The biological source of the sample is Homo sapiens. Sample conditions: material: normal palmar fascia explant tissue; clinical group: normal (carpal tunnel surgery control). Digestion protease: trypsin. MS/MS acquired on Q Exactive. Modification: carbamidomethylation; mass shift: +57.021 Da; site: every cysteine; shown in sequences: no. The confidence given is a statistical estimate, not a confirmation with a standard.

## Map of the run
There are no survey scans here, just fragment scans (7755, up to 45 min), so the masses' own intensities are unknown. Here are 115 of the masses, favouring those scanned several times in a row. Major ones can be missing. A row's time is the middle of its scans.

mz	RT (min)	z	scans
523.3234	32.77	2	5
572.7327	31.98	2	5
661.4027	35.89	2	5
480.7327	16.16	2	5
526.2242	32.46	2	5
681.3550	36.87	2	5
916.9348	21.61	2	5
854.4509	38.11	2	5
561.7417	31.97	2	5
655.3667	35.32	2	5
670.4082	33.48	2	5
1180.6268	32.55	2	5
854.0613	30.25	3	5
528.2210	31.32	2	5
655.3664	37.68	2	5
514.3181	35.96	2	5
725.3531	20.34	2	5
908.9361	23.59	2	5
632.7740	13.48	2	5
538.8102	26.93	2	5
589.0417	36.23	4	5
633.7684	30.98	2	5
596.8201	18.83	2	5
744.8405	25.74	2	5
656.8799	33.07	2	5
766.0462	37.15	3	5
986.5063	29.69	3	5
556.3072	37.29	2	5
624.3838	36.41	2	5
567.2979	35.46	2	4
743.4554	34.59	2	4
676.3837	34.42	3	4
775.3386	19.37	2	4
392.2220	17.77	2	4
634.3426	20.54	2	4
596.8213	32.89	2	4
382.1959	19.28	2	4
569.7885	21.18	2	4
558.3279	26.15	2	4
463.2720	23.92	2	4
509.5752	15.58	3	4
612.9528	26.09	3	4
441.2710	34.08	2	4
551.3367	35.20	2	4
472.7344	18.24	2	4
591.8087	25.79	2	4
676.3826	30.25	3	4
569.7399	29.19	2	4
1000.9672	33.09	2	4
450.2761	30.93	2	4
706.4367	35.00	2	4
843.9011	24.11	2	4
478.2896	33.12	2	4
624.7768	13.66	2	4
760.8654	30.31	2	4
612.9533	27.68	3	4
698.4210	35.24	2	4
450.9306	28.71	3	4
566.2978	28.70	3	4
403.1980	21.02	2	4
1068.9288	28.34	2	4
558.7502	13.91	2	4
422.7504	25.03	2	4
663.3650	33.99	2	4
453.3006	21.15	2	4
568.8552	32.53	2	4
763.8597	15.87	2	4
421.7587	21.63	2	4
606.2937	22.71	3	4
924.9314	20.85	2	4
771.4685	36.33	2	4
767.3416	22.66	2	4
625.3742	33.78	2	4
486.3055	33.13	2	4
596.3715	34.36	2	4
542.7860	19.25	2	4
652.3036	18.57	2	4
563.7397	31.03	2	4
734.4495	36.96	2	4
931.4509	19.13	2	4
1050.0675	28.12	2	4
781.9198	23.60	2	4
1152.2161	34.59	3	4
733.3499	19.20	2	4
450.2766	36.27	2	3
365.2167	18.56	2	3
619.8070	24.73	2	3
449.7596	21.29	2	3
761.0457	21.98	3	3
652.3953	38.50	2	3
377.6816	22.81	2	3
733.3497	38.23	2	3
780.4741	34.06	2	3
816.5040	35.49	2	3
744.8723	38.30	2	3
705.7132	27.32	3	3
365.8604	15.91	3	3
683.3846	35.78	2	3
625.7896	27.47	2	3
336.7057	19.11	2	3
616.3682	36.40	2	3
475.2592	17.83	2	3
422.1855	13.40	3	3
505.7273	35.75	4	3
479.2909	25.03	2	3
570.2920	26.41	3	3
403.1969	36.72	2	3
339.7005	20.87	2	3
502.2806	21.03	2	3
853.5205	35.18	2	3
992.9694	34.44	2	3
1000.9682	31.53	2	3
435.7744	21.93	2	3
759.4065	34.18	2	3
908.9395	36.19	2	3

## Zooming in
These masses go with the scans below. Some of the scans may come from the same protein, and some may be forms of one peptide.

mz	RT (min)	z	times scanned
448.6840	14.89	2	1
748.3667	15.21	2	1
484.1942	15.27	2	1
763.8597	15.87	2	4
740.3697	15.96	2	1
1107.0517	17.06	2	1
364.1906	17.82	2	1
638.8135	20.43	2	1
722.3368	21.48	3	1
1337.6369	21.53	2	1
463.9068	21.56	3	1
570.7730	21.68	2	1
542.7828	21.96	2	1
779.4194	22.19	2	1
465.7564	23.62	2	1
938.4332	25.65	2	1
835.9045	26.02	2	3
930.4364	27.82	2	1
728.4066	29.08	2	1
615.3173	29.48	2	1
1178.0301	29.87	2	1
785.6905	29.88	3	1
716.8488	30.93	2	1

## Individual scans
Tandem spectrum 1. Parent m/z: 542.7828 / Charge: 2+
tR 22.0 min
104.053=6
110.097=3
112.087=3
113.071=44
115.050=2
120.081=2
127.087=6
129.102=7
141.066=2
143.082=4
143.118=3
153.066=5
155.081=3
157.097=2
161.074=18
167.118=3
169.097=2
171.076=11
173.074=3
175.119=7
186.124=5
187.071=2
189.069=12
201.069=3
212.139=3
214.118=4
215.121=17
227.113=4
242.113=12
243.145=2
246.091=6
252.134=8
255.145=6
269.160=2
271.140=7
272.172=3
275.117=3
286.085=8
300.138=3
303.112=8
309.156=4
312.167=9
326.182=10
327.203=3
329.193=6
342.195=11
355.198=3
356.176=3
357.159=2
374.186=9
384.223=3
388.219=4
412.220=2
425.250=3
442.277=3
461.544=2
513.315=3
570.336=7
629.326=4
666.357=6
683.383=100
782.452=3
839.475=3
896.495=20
Top hit: GMGGVP[Oxidation]GALGPR
Probability: 0.90
Peak annotations: {"y1+": 175.119, "y2+": 272.172, "y3+": 329.193, "y4+": 442.277, "y5+": 513.315, "y6+": 570.336, "y7+": 683.383, "y7++": 342.195, "y8+": 782.452, "y9+": 839.475, "y10+": 896.495, "b2+": 189.069, "b3+": 246.091, "b4+": 303.112, "y2-NH3+": 255.145, "y3-NH3+": 312.167, "y4-NH3+": 425.250, "y7-NH3+": 666.357, "a2+": 161.074, "a4+": 275.117, "GG internal": 115.050, "GP-CO internal": 127.087, "GV-CO internal": 129.102, "P[Oxidation]G-CO internal": 143.082, "GP internal": 155.081, "GV internal": 157.097, "P[Oxidation]G internal": 171.076, "GGV internal": 214.118, "P[Oxidation]GA internal": 242.113, "P[Oxidation]GAL internal": 355.198, "P[Oxidation]GALG internal": 412.220, "immonium M": 104.053, "immonium R-NH3": 112.087}

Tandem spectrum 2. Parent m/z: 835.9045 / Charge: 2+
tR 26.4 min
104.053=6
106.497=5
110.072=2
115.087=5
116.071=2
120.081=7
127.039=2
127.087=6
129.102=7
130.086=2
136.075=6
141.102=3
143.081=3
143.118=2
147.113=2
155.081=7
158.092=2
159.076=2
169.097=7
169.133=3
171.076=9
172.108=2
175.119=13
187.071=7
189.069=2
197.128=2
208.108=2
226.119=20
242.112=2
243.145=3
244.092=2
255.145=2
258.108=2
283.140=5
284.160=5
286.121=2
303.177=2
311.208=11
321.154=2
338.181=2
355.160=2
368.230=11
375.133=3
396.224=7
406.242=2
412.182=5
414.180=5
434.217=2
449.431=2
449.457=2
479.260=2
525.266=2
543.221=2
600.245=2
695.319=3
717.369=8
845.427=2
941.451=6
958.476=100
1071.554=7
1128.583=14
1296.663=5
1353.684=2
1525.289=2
Top hit: GEMGPAGIP[Oxidation]GAP[Oxidation]GLMGAR
Probability: 0.75
Peak annotations: {"y1+": 175.119, "y3+": 303.177, "y4+": 434.217, "y7+": 717.369, "y9+": 845.427, "y10+": 958.476, "y11+": 1071.554, "y12+": 1128.583, "y14+": 1296.663, "y15+": 1353.684, "b2+": 187.071, "b4+": 375.133, "b6+": 543.221, "b7+": 600.245, "y1-NH3+": 158.092, "y10-NH3+": 941.451, "b8-H2O+": 695.319, "a2+": 159.076, "GP-CO internal": 127.087, "PA-CO internal": 141.102, "P[Oxidation]G-CO internal": 143.081, "GP internal": 155.081, "PA internal": 169.097, "P[Oxidation]G internal": 171.076, "MG internal": 189.069, "GPA internal": 226.119, "P[Oxidation]GA internal": 242.112, "GPAG internal": 283.140, "GIP[Oxidation] internal": 284.160, "MGP internal": 286.121, "P[Oxidation]GAP[Oxidation] internal": 355.160, "P[Oxidation]GAP[Oxidation]G internal": 412.182, "P[Oxidation]GAP[Oxidation]GL internal": 525.266, "immonium M": 104.053}

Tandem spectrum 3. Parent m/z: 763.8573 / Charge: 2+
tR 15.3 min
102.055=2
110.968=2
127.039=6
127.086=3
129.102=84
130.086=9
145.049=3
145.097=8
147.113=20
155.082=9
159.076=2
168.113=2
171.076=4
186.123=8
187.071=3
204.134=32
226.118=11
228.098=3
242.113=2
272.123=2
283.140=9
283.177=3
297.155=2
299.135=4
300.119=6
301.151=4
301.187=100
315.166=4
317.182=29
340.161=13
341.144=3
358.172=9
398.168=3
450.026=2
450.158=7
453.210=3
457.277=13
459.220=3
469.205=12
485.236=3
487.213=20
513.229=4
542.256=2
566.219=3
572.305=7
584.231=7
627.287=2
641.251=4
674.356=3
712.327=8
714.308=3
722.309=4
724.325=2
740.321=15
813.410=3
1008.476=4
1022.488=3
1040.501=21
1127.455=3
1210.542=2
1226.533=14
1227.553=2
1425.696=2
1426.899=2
Top hit: GDKGEP[Oxidation]GGP[Oxidation]GADGVPGK
Probability: 0.70
Peak annotations: {"y1+": 147.113, "y2+": 204.134, "y3+": 301.187, "y5+": 457.277, "y6+": 572.305, "y9+": 813.410, "y12+": 1040.501, "b3+": 301.151, "b4+": 358.172, "b5+": 487.213, "b8+": 714.308, "b13+": 1127.455, "b14+": 1226.533, "y1-H2O+": 129.102, "y1-NH3+": 130.086, "y2-H2O+": 186.123, "y3-H2O+": 283.177, "y12-H2O+": 1022.488, "b3-H2O+": 283.140, "b4-H2O+": 340.161, "b4-NH3+": 341.144, "b5-H2O+": 469.205, "a5+": 459.220, "PG-CO internal": 127.086, "PG internal": 155.082, "GE-CO internal": 159.076, "P[Oxidation]G internal": 171.076, "GE internal": 187.071, "P[Oxidation]GG internal": 228.098, "P[Oxidation]GA internal": 242.113, "DGV internal": 272.123, "KGE-H2O internal": 297.155, "GP[Oxidation]GA internal": 299.135, "GEP[Oxidation] internal": 300.119, "KGE internal": 315.166, "P[Oxidation]GGP[Oxidation]G internal": 398.168, "P[Oxidation]GADGV internal": 513.229, "immonium E": 102.055}

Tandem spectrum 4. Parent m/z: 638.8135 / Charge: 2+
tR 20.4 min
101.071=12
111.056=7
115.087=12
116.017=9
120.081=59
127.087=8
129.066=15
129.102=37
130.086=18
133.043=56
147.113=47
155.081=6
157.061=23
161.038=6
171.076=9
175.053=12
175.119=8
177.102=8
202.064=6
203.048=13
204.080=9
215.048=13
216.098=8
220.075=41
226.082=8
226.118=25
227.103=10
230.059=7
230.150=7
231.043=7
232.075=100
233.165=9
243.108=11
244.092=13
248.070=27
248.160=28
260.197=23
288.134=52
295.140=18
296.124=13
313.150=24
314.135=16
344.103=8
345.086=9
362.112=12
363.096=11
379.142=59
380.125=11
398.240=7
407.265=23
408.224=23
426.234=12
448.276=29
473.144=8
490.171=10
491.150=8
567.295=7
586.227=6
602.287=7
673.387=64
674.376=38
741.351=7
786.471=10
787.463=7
Top hit: CSNQLPQ[Deamidated]SITK
Probability: 0.50
Next best: CSNQ[Deamidated]LPQSITK [0.35]; CSN[Deamidated]QLPQSITK [0.10]
Peak annotations under the best match: {"y1+": 147.113, "y2+": 248.160, "y4+": 448.276, "y6+": 674.376, "y7+": 787.463, "b2+": 248.070, "b3+": 362.112, "b4+": 490.171, "y1-H2O+": 129.102, "y1-NH3+": 130.086, "y2-H2O+": 230.150, "b2-H2O+": 230.059, "b3-H2O+": 344.103, "b3-NH3+": 345.086, "b4-NH3+": 473.144, "b5-NH3+": 586.227, "a1+": 133.043, "a2+": 220.075, "PQ[Deamidated]S-H2O internal": 296.124, "PQ[Deamidated]S internal": 314.135, "immonium Q": 101.071}

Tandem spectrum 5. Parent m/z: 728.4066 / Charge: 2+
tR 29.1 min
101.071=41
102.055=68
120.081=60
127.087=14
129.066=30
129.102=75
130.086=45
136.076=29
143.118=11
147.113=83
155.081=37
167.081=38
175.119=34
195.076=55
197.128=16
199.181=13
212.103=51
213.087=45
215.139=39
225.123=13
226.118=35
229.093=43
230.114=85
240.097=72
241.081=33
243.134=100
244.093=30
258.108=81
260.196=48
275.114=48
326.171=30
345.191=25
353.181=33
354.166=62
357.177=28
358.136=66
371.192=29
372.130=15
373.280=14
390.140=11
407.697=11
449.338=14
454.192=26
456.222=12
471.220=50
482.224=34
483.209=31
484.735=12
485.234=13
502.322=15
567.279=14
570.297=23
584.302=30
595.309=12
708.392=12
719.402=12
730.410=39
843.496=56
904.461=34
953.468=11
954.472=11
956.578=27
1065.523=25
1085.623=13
Top hit: QELELLNNELLK
Probability: 0.99
Peak annotations: {"y1+": 147.113, "y2+": 260.196, "y3+": 373.280, "y4+": 502.322, "y6+": 730.410, "y7+": 843.496, "y8+": 956.578, "y9+": 1085.623, "b2+": 258.108, "b3+": 371.192, "y1-H2O+": 129.102, "y1-NH3+": 130.086, "b2-H2O+": 240.097, "b2-NH3+": 241.081, "b3-H2O+": 353.181, "b3-NH3+": 354.166, "b4-H2O+": 482.224, "b4-NH3+": 483.209, "b5-H2O+": 595.309, "b6-H2O+": 708.392, "b9-H2O+": 1065.523, "a1+": 101.071, "a2+": 230.114, "precursor-H2O++": 719.402, "EL-CO internal": 215.139, "EL-H2O internal": 225.123, "NN internal": 229.093, "EL internal": 243.134, "NE internal": 244.093, "NEL internal": 357.177, "NNE internal": 358.136, "LNNE internal": 471.220, "immonium E": 102.055}

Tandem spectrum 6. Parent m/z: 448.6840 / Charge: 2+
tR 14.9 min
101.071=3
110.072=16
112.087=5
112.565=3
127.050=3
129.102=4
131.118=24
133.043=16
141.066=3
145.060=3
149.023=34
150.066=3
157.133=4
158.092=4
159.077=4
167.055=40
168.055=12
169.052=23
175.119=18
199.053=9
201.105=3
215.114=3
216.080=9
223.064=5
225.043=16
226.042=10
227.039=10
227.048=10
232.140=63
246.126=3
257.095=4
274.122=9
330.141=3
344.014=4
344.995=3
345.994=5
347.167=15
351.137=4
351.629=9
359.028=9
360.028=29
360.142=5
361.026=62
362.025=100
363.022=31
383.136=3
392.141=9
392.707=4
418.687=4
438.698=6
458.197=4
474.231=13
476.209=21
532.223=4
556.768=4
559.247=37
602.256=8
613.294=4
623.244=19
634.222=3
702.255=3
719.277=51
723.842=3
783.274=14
Top hit: ICM[Oxidation]EDGR
Probability: 0.99
Peak annotations: {"y1+": 175.119, "y2+": 232.140, "y3+": 347.167, "y4+": 476.209, "y5+": 623.244, "y6+": 783.274, "y6++": 392.141, "b2+": 274.122, "y1-NH3+": 158.092, "y2-NH3+": 215.114, "y3-NH3+": 330.141, "y4-H2O+": 458.197, "y5-CH4SO+": 559.247, "y6-CH4SO+": 719.277, "y6-CH4SO++": 360.142, "y6-H2O++": 383.136, "a2+": 246.126, "immonium R-NH3": 112.087, "immonium C(cam)": 133.043}

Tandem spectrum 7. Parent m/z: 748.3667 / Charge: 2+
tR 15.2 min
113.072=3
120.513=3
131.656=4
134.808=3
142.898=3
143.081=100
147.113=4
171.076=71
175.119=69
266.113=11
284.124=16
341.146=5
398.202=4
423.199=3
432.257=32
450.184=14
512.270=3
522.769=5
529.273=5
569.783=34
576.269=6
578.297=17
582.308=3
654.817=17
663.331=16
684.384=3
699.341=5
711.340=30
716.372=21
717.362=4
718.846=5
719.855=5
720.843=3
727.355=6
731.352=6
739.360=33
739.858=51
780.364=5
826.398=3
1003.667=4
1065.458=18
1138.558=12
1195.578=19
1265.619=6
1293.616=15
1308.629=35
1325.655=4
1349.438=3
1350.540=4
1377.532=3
Top hit: GP[Oxidation]P[Oxidation]GP[Oxidation]P[Oxidation]GRP[Oxidation]GNSGIR
Probability: 0.75
Peak annotations: {"y1+": 175.119, "y4+": 432.257, "y7+": 716.372, "y11++": 578.297, "y13+": 1325.655, "y13++": 663.331, "y14++": 719.855, "b2+": 171.076, "b3+": 284.124, "b4+": 341.146, "b8+": 780.364, "y5-NH3+": 529.273, "y7-NH3+": 699.341, "y11-NH3+": 1138.558, "y11-NH3++": 569.783, "y12-NH3+": 1195.578, "y13-NH3+": 1308.629, "y13-NH3++": 654.817, "y14-NH3++": 711.340, "b3-H2O+": 266.113, "a2+": 143.081, "precursor-H2O++": 739.360, "precursor-NH3++": 739.858}

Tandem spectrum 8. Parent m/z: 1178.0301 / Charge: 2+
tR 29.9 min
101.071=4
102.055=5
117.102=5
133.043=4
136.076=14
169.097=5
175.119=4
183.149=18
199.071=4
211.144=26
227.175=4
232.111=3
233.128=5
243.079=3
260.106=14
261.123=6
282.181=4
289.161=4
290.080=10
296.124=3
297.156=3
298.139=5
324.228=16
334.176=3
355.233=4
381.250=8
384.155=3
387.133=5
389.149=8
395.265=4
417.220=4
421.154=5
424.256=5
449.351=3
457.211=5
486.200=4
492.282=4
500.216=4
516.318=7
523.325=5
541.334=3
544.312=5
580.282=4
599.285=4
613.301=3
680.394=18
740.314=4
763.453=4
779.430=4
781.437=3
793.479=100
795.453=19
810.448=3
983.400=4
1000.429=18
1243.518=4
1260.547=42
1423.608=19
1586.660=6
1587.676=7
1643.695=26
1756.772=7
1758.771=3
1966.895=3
Top hit: VCEPLLGYYPYPYCYQGGR
Probability: 0.99
Peak annotations: {"y1+": 175.119, "y3+": 289.161, "y4+": 417.220, "y5+": 580.282, "y6+": 740.314, "y8+": 1000.429, "y10+": 1260.547, "y11+": 1423.608, "y12+": 1586.660, "y13+": 1643.695, "y14+": 1756.772, "b2+": 260.106, "b3+": 389.149, "b4+": 486.200, "b5+": 599.285, "y8-NH3+": 983.400, "y10-NH3+": 1243.518, "a2+": 232.111, "PLL internal": 324.228, "LGY internal": 334.176, "PLLG internal": 381.250, "GYY internal": 384.155, "CEP internal": 387.133, "PYC internal": 421.154, "CEPL internal": 500.216, "PLLGY internal": 544.312, "immonium Q": 101.071, "immonium E": 102.055, "immonium C(cam)": 133.043, "immonium Y": 136.076, "y12+ isotope": 1587.676}

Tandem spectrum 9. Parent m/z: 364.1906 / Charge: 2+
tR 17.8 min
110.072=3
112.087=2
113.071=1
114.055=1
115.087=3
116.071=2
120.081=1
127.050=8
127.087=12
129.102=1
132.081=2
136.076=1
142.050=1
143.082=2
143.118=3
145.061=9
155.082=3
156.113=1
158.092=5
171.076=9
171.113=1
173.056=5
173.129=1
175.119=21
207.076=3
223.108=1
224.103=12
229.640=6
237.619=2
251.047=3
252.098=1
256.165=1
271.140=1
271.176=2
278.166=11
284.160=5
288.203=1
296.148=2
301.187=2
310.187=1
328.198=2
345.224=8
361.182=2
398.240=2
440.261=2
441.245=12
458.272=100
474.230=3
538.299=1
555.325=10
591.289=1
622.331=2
Top hit: DGPP[Oxidation]GLR
Probability: 0.90
Peak annotations: {"y1+": 175.119, "y2+": 288.203, "y3+": 345.224, "y4+": 458.272, "y4++": 229.640, "y5+": 555.325, "y5++": 278.166, "b2+": 173.056, "y1-NH3+": 158.092, "y2-NH3+": 271.176, "y3-NH3+": 328.198, "y4-H2O+": 440.261, "y4-NH3+": 441.245, "y5-NH3+": 538.299, "b3-H2O+": 252.098, "a2+": 145.061, "GP-CO internal": 127.087, "P[Oxidation]G-CO internal": 143.082, "GL-CO internal": 143.118, "GP internal": 155.082, "P[Oxidation]G internal": 171.076, "GL internal": 171.113, "P[Oxidation]GL internal": 284.160, "immonium R-NH3": 112.087}

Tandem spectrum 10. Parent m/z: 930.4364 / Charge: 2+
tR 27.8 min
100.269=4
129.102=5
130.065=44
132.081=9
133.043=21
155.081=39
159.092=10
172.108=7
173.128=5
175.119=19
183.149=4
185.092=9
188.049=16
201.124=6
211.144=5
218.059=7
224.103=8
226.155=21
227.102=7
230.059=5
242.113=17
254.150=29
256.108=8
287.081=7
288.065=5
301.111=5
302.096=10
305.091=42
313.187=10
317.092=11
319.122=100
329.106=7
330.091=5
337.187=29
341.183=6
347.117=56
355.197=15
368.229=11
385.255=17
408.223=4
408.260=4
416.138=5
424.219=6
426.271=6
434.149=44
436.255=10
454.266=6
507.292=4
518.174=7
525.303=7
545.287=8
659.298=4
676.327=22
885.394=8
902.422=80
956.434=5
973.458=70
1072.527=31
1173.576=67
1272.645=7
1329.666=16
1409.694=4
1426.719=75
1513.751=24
Top hit: CWSPGVTVAPEMCPIR
Probability: 0.99
Peak annotations: {"y1+": 175.119, "y3+": 385.255, "y4+": 545.287, "y5+": 676.327, "y7+": 902.422, "y8+": 973.458, "y9+": 1072.527, "y10+": 1173.576, "y11+": 1272.645, "y12+": 1329.666, "y13+": 1426.719, "y14+": 1513.751, "b2+": 347.117, "b3+": 434.149, "y3-NH3+": 368.229, "y5-NH3+": 659.298, "y7-NH3+": 885.394, "y8-NH3+": 956.434, "y13-NH3+": 1409.694, "b2-H2O+": 329.106, "b3-H2O+": 416.138, "a1+": 133.043, "a2+": 319.122, "PG internal": 155.081, "VT-CO internal": 173.128, "PI-CO internal": 183.149, "SP internal": 185.092, "VT internal": 201.124, "PI internal": 211.144, "SPG-H2O internal": 224.103, "PE internal": 227.102, "SPG internal": 242.113, "PGV internal": 254.150, "SPGV internal": 341.183, "PGVT internal": 355.197, "PGVTV internal": 454.266, "PEMC internal": 518.174, "PGVTVA internal": 525.303, "immonium W": 159.092}

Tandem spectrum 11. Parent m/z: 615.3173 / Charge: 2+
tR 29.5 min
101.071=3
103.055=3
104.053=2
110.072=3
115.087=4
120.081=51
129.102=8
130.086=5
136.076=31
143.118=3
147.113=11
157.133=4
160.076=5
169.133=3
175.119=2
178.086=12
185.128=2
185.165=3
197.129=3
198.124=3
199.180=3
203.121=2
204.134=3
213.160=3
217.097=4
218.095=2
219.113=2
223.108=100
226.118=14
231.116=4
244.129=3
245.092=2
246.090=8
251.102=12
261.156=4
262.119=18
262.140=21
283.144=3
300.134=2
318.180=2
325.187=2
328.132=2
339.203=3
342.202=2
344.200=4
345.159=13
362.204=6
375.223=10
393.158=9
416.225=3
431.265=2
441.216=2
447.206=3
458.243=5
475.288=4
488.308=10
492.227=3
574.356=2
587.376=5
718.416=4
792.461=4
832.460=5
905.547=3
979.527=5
Top hit: SYFNMVLIDK
Probability: 0.99
Peak annotations: {"y1+": 147.113, "y2+": 262.140, "y3+": 375.223, "y4+": 488.308, "y5+": 587.376, "y6+": 718.416, "y7+": 832.460, "y8+": 979.527, "b2+": 251.102, "y1-H2O+": 129.102, "y1-NH3+": 130.086, "y2-H2O+": 244.129, "a2+": 223.108, "VL-CO internal": 185.165, "MV-CO internal": 203.121, "VL internal": 213.160, "NM-CO internal": 218.095, "MV internal": 231.116, "NM internal": 246.090, "FN internal": 262.119, "LID internal": 342.202, "MVL internal": 344.200, "NMV internal": 345.159, "FNM internal": 393.158, "NMVL internal": 458.243, "FNMV internal": 492.227, "immonium M": 104.053, "immonium F": 120.081, "immonium Y": 136.076}
Likely co-fragmented peptide: VPQIAFVITGGK (2+), giving b2+ 197.129, y2+ 204.134, y3+ 261.156, b3+ 325.187, y4+ 362.204, y5+ 475.288, y6+ 574.356, y8+ 792.461, y9+ 905.547

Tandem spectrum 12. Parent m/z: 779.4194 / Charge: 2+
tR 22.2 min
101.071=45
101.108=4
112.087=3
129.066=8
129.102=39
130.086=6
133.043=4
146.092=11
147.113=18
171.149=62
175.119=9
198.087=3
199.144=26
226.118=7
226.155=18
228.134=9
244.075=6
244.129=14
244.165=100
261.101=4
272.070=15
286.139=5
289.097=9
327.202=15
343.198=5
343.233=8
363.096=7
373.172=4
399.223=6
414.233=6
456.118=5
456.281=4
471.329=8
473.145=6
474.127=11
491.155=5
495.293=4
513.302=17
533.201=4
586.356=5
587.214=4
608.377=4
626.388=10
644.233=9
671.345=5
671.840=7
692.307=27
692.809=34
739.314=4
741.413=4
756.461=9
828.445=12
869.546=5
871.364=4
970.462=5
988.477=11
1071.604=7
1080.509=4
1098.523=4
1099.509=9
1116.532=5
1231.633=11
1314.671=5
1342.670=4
Top hit: VVQCSDLGLDKVPK
Probability: 0.99
Peak annotations: {"y1+": 147.113, "y2+": 244.165, "y3+": 343.233, "y4+": 471.329, "y5+": 586.356, "y7+": 756.461, "y8+": 869.546, "y10+": 1071.604, "y11+": 1231.633, "b2+": 199.144, "b3+": 327.202, "b12+": 1314.671, "y1-H2O+": 129.102, "y1-NH3+": 130.086, "y2-H2O+": 226.155, "y12-NH3+": 1342.670, "y12-H2O++": 671.345, "y12-NH3++": 671.840, "a2+": 171.149, "VQ internal": 228.134, "DK internal": 244.129, "QC-CO internal": 261.101, "DLG internal": 286.139, "QC internal": 289.097, "DKV internal": 343.198, "CSD internal": 363.096, "SDLG internal": 373.172, "DLGL internal": 399.223, "GLDK internal": 414.233, "LDKV internal": 456.281, "QCSD internal": 491.155, "immonium Q": 101.071, "immonium K": 101.108, "immonium C(cam)": 133.043}

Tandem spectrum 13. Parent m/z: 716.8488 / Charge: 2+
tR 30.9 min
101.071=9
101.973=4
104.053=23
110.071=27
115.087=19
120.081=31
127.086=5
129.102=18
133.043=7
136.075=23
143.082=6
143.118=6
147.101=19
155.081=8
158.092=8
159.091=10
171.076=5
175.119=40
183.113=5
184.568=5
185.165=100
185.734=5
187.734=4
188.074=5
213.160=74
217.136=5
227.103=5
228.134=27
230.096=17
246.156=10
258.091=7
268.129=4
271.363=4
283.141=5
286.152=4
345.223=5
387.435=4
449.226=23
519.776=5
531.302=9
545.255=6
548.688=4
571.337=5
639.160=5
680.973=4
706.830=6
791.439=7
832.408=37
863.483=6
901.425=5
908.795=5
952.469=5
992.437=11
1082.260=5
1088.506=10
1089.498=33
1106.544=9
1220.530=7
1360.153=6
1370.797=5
Top hit: VIMPCN[Deamidated]WWVAR
Probability: 0.95
Peak annotations: {"y1+": 175.119, "y2+": 246.156, "y3+": 345.223, "y4+": 531.302, "y6+": 832.408, "y7+": 992.437, "y8+": 1089.498, "y8++": 545.255, "y9+": 1220.530, "b2+": 213.160, "y1-NH3+": 158.092, "a2+": 185.165, "PC-CO internal": 230.096, "PC internal": 258.091, "immonium M": 104.053, "immonium C(cam)": 133.043, "immonium W": 159.091}

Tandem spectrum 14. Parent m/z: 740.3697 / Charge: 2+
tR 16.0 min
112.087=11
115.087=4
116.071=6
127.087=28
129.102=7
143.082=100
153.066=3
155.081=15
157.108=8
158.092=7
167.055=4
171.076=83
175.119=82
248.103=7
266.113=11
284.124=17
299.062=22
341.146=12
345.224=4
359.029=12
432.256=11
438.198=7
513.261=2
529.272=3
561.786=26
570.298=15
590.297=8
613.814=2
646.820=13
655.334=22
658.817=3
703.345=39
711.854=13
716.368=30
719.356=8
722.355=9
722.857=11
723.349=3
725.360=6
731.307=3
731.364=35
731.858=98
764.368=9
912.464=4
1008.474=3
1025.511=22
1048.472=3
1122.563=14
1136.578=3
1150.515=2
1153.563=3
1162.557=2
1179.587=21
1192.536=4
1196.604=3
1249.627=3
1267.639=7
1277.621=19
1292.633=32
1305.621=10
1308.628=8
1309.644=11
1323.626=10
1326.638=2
Top hit: GP[Oxidation]P[Oxidation]GPP[Oxidation]GRP[Oxidation]GNSGIR
Probability: 0.75
Peak annotations: {"y1+": 175.119, "y3+": 345.224, "y4+": 432.256, "y7+": 716.368, "y11++": 570.298, "y12+": 1196.604, "y13++": 655.334, "y14++": 711.854, "b2+": 171.076, "b3+": 284.124, "b4+": 341.146, "b5+": 438.198, "b8+": 764.368, "b11+": 1048.472, "b13+": 1192.536, "b14+": 1305.621, "y1-H2O+": 157.108, "y1-NH3+": 158.092, "y5-NH3+": 529.272, "y9-NH3+": 912.464, "y10-NH3+": 1025.511, "y10-NH3++": 513.261, "y11-NH3+": 1122.563, "y11-NH3++": 561.786, "y12-NH3+": 1179.587, "y12-NH3++": 590.297, "y13-NH3+": 1292.633, "y13-NH3++": 646.820, "y14-NH3++": 703.345, "b2-H2O+": 153.066, "b3-H2O+": 266.113, "a2+": 143.082, "a14+": 1277.621, "precursor-H2O++": 731.364, "precursor-NH3++": 731.858, "GP-CO internal": 127.087, "GP internal": 155.081, "immonium R-NH3": 112.087}

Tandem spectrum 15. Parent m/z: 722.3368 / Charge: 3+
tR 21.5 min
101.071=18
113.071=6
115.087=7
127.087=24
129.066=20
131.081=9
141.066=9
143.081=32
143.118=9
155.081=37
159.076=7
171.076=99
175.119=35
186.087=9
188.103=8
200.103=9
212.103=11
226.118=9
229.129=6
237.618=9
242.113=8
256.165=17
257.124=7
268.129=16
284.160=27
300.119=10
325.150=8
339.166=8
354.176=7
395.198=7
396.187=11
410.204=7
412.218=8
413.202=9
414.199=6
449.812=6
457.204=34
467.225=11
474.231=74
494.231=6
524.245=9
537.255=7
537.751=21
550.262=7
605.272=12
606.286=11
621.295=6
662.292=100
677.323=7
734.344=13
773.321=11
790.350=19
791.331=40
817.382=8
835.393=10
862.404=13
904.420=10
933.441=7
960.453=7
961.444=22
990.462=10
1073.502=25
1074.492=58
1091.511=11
Top hit: SPGPSGTPGDTGPPGLQGMP[Oxidation]GER
Probability: 0.90
Peak annotations: {"y1+": 175.119, "y4+": 474.231, "y4++": 237.618, "y5+": 605.272, "y6+": 662.292, "y7+": 790.350, "y9+": 960.453, "b3+": 242.113, "b4+": 339.166, "y4-NH3+": 457.204, "y7-NH3+": 773.321, "P[Oxidation]GE internal": 300.119, "PGPSG internal": 396.187, "immonium Q": 101.071}

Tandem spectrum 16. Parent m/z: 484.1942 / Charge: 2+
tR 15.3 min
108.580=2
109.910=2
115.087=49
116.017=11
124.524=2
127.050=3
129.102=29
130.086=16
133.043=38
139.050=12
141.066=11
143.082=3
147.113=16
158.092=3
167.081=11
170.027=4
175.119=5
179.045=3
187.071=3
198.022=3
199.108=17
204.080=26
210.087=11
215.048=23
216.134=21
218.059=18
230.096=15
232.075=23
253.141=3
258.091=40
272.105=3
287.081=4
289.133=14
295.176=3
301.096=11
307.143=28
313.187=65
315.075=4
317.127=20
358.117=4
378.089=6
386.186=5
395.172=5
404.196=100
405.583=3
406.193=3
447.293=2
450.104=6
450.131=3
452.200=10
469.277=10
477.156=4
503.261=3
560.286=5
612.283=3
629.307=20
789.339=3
Top hit: no reliable match

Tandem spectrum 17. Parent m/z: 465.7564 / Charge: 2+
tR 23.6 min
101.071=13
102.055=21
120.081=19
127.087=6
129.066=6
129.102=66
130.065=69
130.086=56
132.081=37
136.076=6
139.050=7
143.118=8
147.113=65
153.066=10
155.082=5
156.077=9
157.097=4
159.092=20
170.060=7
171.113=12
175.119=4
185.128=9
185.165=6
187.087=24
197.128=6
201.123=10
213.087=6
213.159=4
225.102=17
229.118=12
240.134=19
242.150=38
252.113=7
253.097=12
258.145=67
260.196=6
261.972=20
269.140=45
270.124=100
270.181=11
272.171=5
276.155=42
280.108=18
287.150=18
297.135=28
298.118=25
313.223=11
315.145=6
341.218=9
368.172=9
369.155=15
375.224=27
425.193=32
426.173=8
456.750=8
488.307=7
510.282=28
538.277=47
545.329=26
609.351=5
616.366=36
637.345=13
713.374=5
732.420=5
Top hit: QWAGLVEK
Probability: 0.99
Peak annotations: {"y1+": 147.113, "y2+": 276.155, "y3+": 375.224, "y4+": 488.307, "y5+": 545.329, "y6+": 616.366, "b2+": 315.145, "y1-H2O+": 129.102, "y1-NH3+": 130.086, "y2-H2O+": 258.145, "b2-H2O+": 297.135, "b2-NH3+": 298.118, "b3-H2O+": 368.172, "b3-NH3+": 369.155, "b4-H2O+": 425.193, "b4-NH3+": 426.173, "b5-H2O+": 538.277, "b6-H2O+": 637.345, "a1+": 101.071, "a2+": 287.150, "precursor-H2O++": 456.750, "AG internal": 129.066, "GL-CO internal": 143.118, "GL internal": 171.113, "LV-CO internal": 185.165, "VE-CO internal": 201.123, "LV internal": 213.159, "VE internal": 229.118, "AGL internal": 242.150, "GLV internal": 270.181, "AGLV internal": 341.218, "immonium E": 102.055, "immonium W": 159.092}

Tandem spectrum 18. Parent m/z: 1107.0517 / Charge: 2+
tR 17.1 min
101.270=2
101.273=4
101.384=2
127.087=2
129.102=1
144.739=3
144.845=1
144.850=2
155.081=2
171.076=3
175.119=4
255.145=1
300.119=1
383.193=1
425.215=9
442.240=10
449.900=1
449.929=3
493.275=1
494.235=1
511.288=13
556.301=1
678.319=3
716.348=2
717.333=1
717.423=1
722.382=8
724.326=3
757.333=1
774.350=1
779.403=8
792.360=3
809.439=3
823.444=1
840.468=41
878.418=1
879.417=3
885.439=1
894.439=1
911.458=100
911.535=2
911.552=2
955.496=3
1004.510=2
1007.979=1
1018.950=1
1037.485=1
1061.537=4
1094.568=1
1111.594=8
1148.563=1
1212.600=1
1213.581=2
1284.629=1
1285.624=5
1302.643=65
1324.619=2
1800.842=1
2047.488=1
Top hit: unidentified

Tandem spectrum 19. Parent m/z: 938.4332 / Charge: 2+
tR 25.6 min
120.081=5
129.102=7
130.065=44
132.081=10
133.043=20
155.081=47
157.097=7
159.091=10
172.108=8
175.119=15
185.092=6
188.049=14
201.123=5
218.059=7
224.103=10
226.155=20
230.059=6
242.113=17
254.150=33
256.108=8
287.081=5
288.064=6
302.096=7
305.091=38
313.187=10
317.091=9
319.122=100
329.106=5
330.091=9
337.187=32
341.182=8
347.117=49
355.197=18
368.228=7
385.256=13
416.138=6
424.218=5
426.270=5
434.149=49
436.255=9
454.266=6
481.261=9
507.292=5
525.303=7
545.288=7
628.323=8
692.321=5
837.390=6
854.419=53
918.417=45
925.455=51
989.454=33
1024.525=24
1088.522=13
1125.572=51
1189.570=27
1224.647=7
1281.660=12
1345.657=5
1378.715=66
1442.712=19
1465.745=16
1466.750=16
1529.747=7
Relative to scan 10, the neutral mass is about 15.99 Da heavier. Recurring here: that scan's b2+, b3+, y1+, y3+ and y4+. Moved by the same mass: that scan's y5+ to 692.321, y7+ to 918.417, y8+ to 989.454, y9+ to 1088.522, y10+ to 1189.570.
Top hit: CWSPGVTVAPEM[Oxidation]CPIR
Probability: 0.99
Peak annotations: {"y1+": 175.119, "y3+": 385.256, "y4+": 545.288, "y5+": 692.321, "y7+": 918.417, "y8+": 989.454, "y9+": 1088.522, "y10+": 1189.570, "y12+": 1345.657, "y13+": 1442.712, "y14+": 1529.747, "b2+": 347.117, "b3+": 434.149, "y3-NH3+": 368.228, "y5-CH4SO+": 628.323, "y7-CH4SO+": 854.419, "y8-CH4SO+": 925.455, "y9-CH4SO+": 1024.525, "y10-CH4SO+": 1125.572, "y11-CH4SO+": 1224.647, "y12-CH4SO+": 1281.660, "y13-CH4SO+": 1378.715, "y14-CH4SO+": 1465.745, "b2-H2O+": 329.106, "b3-H2O+": 416.138, "a1+": 133.043, "a2+": 319.122, "SPG-H2O internal": 224.103, "SPG internal": 242.113, "PGV internal": 254.150, "SPGV internal": 341.182, "PGVT internal": 355.197, "PGVTV internal": 454.266, "PGVTVA internal": 525.303, "immonium W": 159.091, "y14-CH4SO+ isotope": 1466.750}

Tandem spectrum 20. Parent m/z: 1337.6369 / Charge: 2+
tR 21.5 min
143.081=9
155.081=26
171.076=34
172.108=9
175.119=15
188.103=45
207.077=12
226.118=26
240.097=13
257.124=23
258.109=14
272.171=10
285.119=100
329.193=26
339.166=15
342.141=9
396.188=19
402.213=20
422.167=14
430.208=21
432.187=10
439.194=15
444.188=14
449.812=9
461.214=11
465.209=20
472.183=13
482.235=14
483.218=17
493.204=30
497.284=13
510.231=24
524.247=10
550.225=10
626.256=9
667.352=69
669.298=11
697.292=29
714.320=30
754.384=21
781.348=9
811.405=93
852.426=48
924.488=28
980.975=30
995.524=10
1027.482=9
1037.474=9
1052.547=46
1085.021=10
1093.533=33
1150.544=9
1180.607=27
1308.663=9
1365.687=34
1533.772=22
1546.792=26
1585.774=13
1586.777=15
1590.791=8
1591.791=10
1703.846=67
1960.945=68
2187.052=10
Top hit: GFP[Oxidation]GNPGAP[Oxidation]GSP[Oxidation]GPAGQQGAIGSP[Oxidation]GPAGPR
Probability: 0.70
Peak annotations: {"y1+": 175.119, "y2+": 272.171, "y3+": 329.193, "y5+": 497.284, "y7+": 667.352, "y8+": 754.384, "y9+": 811.405, "y10+": 924.488, "y11+": 995.524, "y12+": 1052.547, "y13+": 1180.607, "y14+": 1308.663, "y15+": 1365.687, "y17+": 1533.772, "y18+": 1590.791, "y19+": 1703.846, "y19++": 852.426, "y22+": 1960.945, "y22++": 980.975, "y25++": 1093.533, "y26++": 1150.544, "b8+": 714.320, "y25-NH3++": 1085.021, "b5-NH3+": 472.183, "b7-NH3+": 626.256, "b8-NH3+": 697.292, "P[Oxidation]G-CO internal": 143.081, "PG internal": 155.081, "P[Oxidation]G internal": 171.076, "PGA internal": 226.118, "P[Oxidation]GS-H2O internal": 240.097, "QQ internal": 257.124, "P[Oxidation]GS internal": 258.109, "P[Oxidation]GN internal": 285.119, "PGAP[Oxidation] internal": 339.166, "PGAP[Oxidation]G internal": 396.188, "FP[Oxidation]GN internal": 432.187, "P[Oxidation]GNPG internal": 439.194, "PAGQQ internal": 482.235, "PGAP[Oxidation]GS internal": 483.218, "P[Oxidation]GNPGA internal": 510.231, "P[Oxidation]GPAGQ internal": 524.247, "y18+ isotope": 1591.791}

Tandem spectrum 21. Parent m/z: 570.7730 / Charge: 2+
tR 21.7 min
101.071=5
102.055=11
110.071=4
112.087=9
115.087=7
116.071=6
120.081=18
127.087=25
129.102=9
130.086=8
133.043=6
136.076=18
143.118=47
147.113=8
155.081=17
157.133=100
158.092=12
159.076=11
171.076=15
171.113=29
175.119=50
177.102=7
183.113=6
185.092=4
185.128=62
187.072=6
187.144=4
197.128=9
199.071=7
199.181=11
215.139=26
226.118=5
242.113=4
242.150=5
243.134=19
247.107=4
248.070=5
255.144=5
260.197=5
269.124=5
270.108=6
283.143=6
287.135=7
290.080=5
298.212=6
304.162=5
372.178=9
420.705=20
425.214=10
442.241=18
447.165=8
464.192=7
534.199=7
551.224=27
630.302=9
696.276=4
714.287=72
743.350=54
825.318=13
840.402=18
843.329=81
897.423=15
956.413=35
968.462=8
Top hit: ALIEYSCER
Probability: 0.99
Peak annotations: {"y1+": 175.119, "y2+": 304.162, "y3+": 464.192, "y4+": 551.224, "y5+": 714.287, "y6+": 843.329, "y7+": 956.413, "b2+": 185.128, "b3+": 298.212, "y1-NH3+": 158.092, "y2-NH3+": 287.135, "y3-NH3+": 447.165, "y4-NH3+": 534.199, "y5-H2O+": 696.276, "y6-H2O+": 825.318, "a2+": 157.133, "IE-CO internal": 215.139, "IE internal": 243.134, "SC internal": 248.070, "CE internal": 290.080, "immonium E": 102.055, "immonium R-NH3": 112.087, "immonium C(cam)": 133.043, "immonium Y": 136.076}

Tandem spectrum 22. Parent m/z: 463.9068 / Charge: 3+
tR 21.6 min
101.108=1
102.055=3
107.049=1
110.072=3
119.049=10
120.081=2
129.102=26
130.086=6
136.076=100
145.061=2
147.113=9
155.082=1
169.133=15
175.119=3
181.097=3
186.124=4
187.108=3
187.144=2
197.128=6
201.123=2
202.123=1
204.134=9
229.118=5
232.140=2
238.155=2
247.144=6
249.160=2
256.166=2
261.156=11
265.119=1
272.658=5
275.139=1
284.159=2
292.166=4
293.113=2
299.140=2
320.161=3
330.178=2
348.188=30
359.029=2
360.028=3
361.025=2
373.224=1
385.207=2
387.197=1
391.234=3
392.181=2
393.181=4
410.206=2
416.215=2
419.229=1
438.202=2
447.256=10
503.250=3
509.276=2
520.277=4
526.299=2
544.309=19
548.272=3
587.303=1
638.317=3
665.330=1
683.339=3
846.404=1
Top hit: YKVEYYPVSGGK
Probability: 0.99
Peak annotations: {"y1+": 147.113, "y2+": 204.134, "y3+": 261.156, "y4+": 348.188, "y5+": 447.256, "y6+": 544.309, "y6++": 272.658, "b2+": 292.166, "b3+": 391.234, "b4+": 520.277, "b5+": 683.339, "b6+": 846.404, "y1-H2O+": 129.102, "y1-NH3+": 130.086, "y2-H2O+": 186.124, "y2-NH3+": 187.108, "y4-H2O+": 330.178, "y6-H2O+": 526.299, "b2-NH3+": 275.139, "b3-H2O+": 373.224, "b4-NH3+": 503.250, "b5-H2O+": 665.330, "SG internal": 145.061, "PV-CO internal": 169.133, "PV internal": 197.128, "VE-CO internal": 201.123, "VE internal": 229.118, "EY-CO internal": 265.119, "PVS internal": 284.159, "EY internal": 293.113, "VEY internal": 392.181, "immonium K": 101.108, "immonium E": 102.055, "immonium Y": 136.076}

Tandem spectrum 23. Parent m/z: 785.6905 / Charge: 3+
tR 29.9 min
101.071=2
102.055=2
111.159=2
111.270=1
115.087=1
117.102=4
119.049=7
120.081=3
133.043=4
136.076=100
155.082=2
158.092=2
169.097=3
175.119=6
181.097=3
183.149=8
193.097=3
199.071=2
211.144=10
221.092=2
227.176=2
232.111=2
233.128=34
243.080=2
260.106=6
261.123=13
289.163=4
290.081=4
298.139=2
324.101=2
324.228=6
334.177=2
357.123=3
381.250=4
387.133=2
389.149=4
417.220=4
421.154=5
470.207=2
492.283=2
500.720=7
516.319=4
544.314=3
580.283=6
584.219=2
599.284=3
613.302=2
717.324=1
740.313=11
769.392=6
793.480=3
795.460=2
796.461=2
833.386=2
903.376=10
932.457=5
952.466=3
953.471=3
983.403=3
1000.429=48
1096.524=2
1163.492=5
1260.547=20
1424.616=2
The same neutral mass as scan 8, in a different charge state and at about the same time. Shared peaks include that scan's b5+, y1+, y3+, y4+, y5+, y6+, y8+ and y10+.
Top hit: VCEPLLGYYPYPYCYQGGR
Probability: 0.99
Peak annotations: {"y1+": 175.119, "y3+": 289.163, "y4+": 417.220, "y5+": 580.283, "y6+": 740.313, "y7+": 903.376, "y8+": 1000.429, "y8++": 500.720, "y9+": 1163.492, "y10+": 1260.547, "b2+": 260.106, "b3+": 389.149, "b5+": 599.284, "b7+": 769.392, "b8+": 932.457, "y1-NH3+": 158.092, "y8-NH3+": 983.403, "a2+": 232.111, "PL-CO internal": 183.149, "GY-CO internal": 193.097, "PL internal": 211.144, "GY internal": 221.092, "LL internal": 227.176, "YP-CO internal": 233.128, "YP internal": 261.123, "CE internal": 290.081, "YC internal": 324.101, "PLL internal": 324.228, "LGY internal": 334.177, "PLLG internal": 381.250, "CEP internal": 387.133, "PYC internal": 421.154, "PLLGY internal": 544.314, "YPYC internal": 584.219, "immonium Q": 101.071, "immonium E": 102.055, "immonium C(cam)": 133.043, "immonium Y": 136.076}

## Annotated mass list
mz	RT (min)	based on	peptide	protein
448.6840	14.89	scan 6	ICM[Oxidation]EDGR	SRPX2
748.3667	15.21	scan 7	GP[Oxidation]P[Oxidation]GP[Oxidation]P[Oxidation]GRP[Oxidation]GNSGIR (uncertain)	COL12A1, if the peptide is right
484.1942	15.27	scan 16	not assigned	-
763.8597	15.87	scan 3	GDKGEP[Oxidation]GGP[Oxidation]GADGVPGK (uncertain)	COL3A1, if the peptide is right
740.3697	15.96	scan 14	GP[Oxidation]P[Oxidation]GPP[Oxidation]GRP[Oxidation]GNSGIR (uncertain)	COL12A1, if the peptide is right
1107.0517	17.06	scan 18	not assigned	-
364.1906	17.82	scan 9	DGPP[Oxidation]GLR	COL5A1
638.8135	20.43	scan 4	CSNQLPQ[Deamidated]SITK (site uncertain)	FBN1
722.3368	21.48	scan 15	SPGPSGTPGDTGPPGLQGMP[Oxidation]GER	COL5A2
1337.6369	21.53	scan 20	GFP[Oxidation]GNPGAP[Oxidation]GSP[Oxidation]GPAGQQGAIGSP[Oxidation]GPAGPR (uncertain)	COL3A1, if the peptide is right
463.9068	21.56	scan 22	YKVEYYPVSGGK	COL12A1
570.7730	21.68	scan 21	ALIEYSCER	MAMDC2
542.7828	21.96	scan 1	GMGGVP[Oxidation]GALGPR	COL8A1
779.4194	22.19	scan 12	VVQCSDLGLDKVPK	DCN
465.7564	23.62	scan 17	QWAGLVEK	APOE
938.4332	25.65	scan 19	CWSPGVTVAPEM[Oxidation]CPIR	FBN1
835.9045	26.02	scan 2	GEMGPAGIP[Oxidation]GAP[Oxidation]GLMGAR (uncertain)	COL3A1, if the peptide is right
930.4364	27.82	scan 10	CWSPGVTVAPEMCPIR	FBN1
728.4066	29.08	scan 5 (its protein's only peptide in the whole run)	QELELLNNELLK	ANGPTL2 (rests on one peptide)
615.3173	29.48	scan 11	SYFNMVLIDK	SRPX2
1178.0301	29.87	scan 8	VCEPLLGYYPYPYCYQGGR	TNMD
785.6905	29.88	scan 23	VCEPLLGYYPYPYCYQGGR	TNMD
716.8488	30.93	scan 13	VIMPCN[Deamidated]WWVAR	TNMD

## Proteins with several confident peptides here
- Scans 4, 10 and 19: 2 peptides of Fibrillin-1 (FBN1, P35555). These scans cover residues 345-355 and 365-380 of its 2871 residues.
- Scans 6 and 11: 2 peptides of Sushi repeat-containing protein SRPX2 (SRPX2, O60687). These scans cover residues 162-168 and 414-423 of its 465 residues.
- Scans 8, 13 and 23: 2 peptides of Tenomodulin (TNMD, Q9H2S6). These scans cover residues 279-297 and 302-312 of its 317 residues.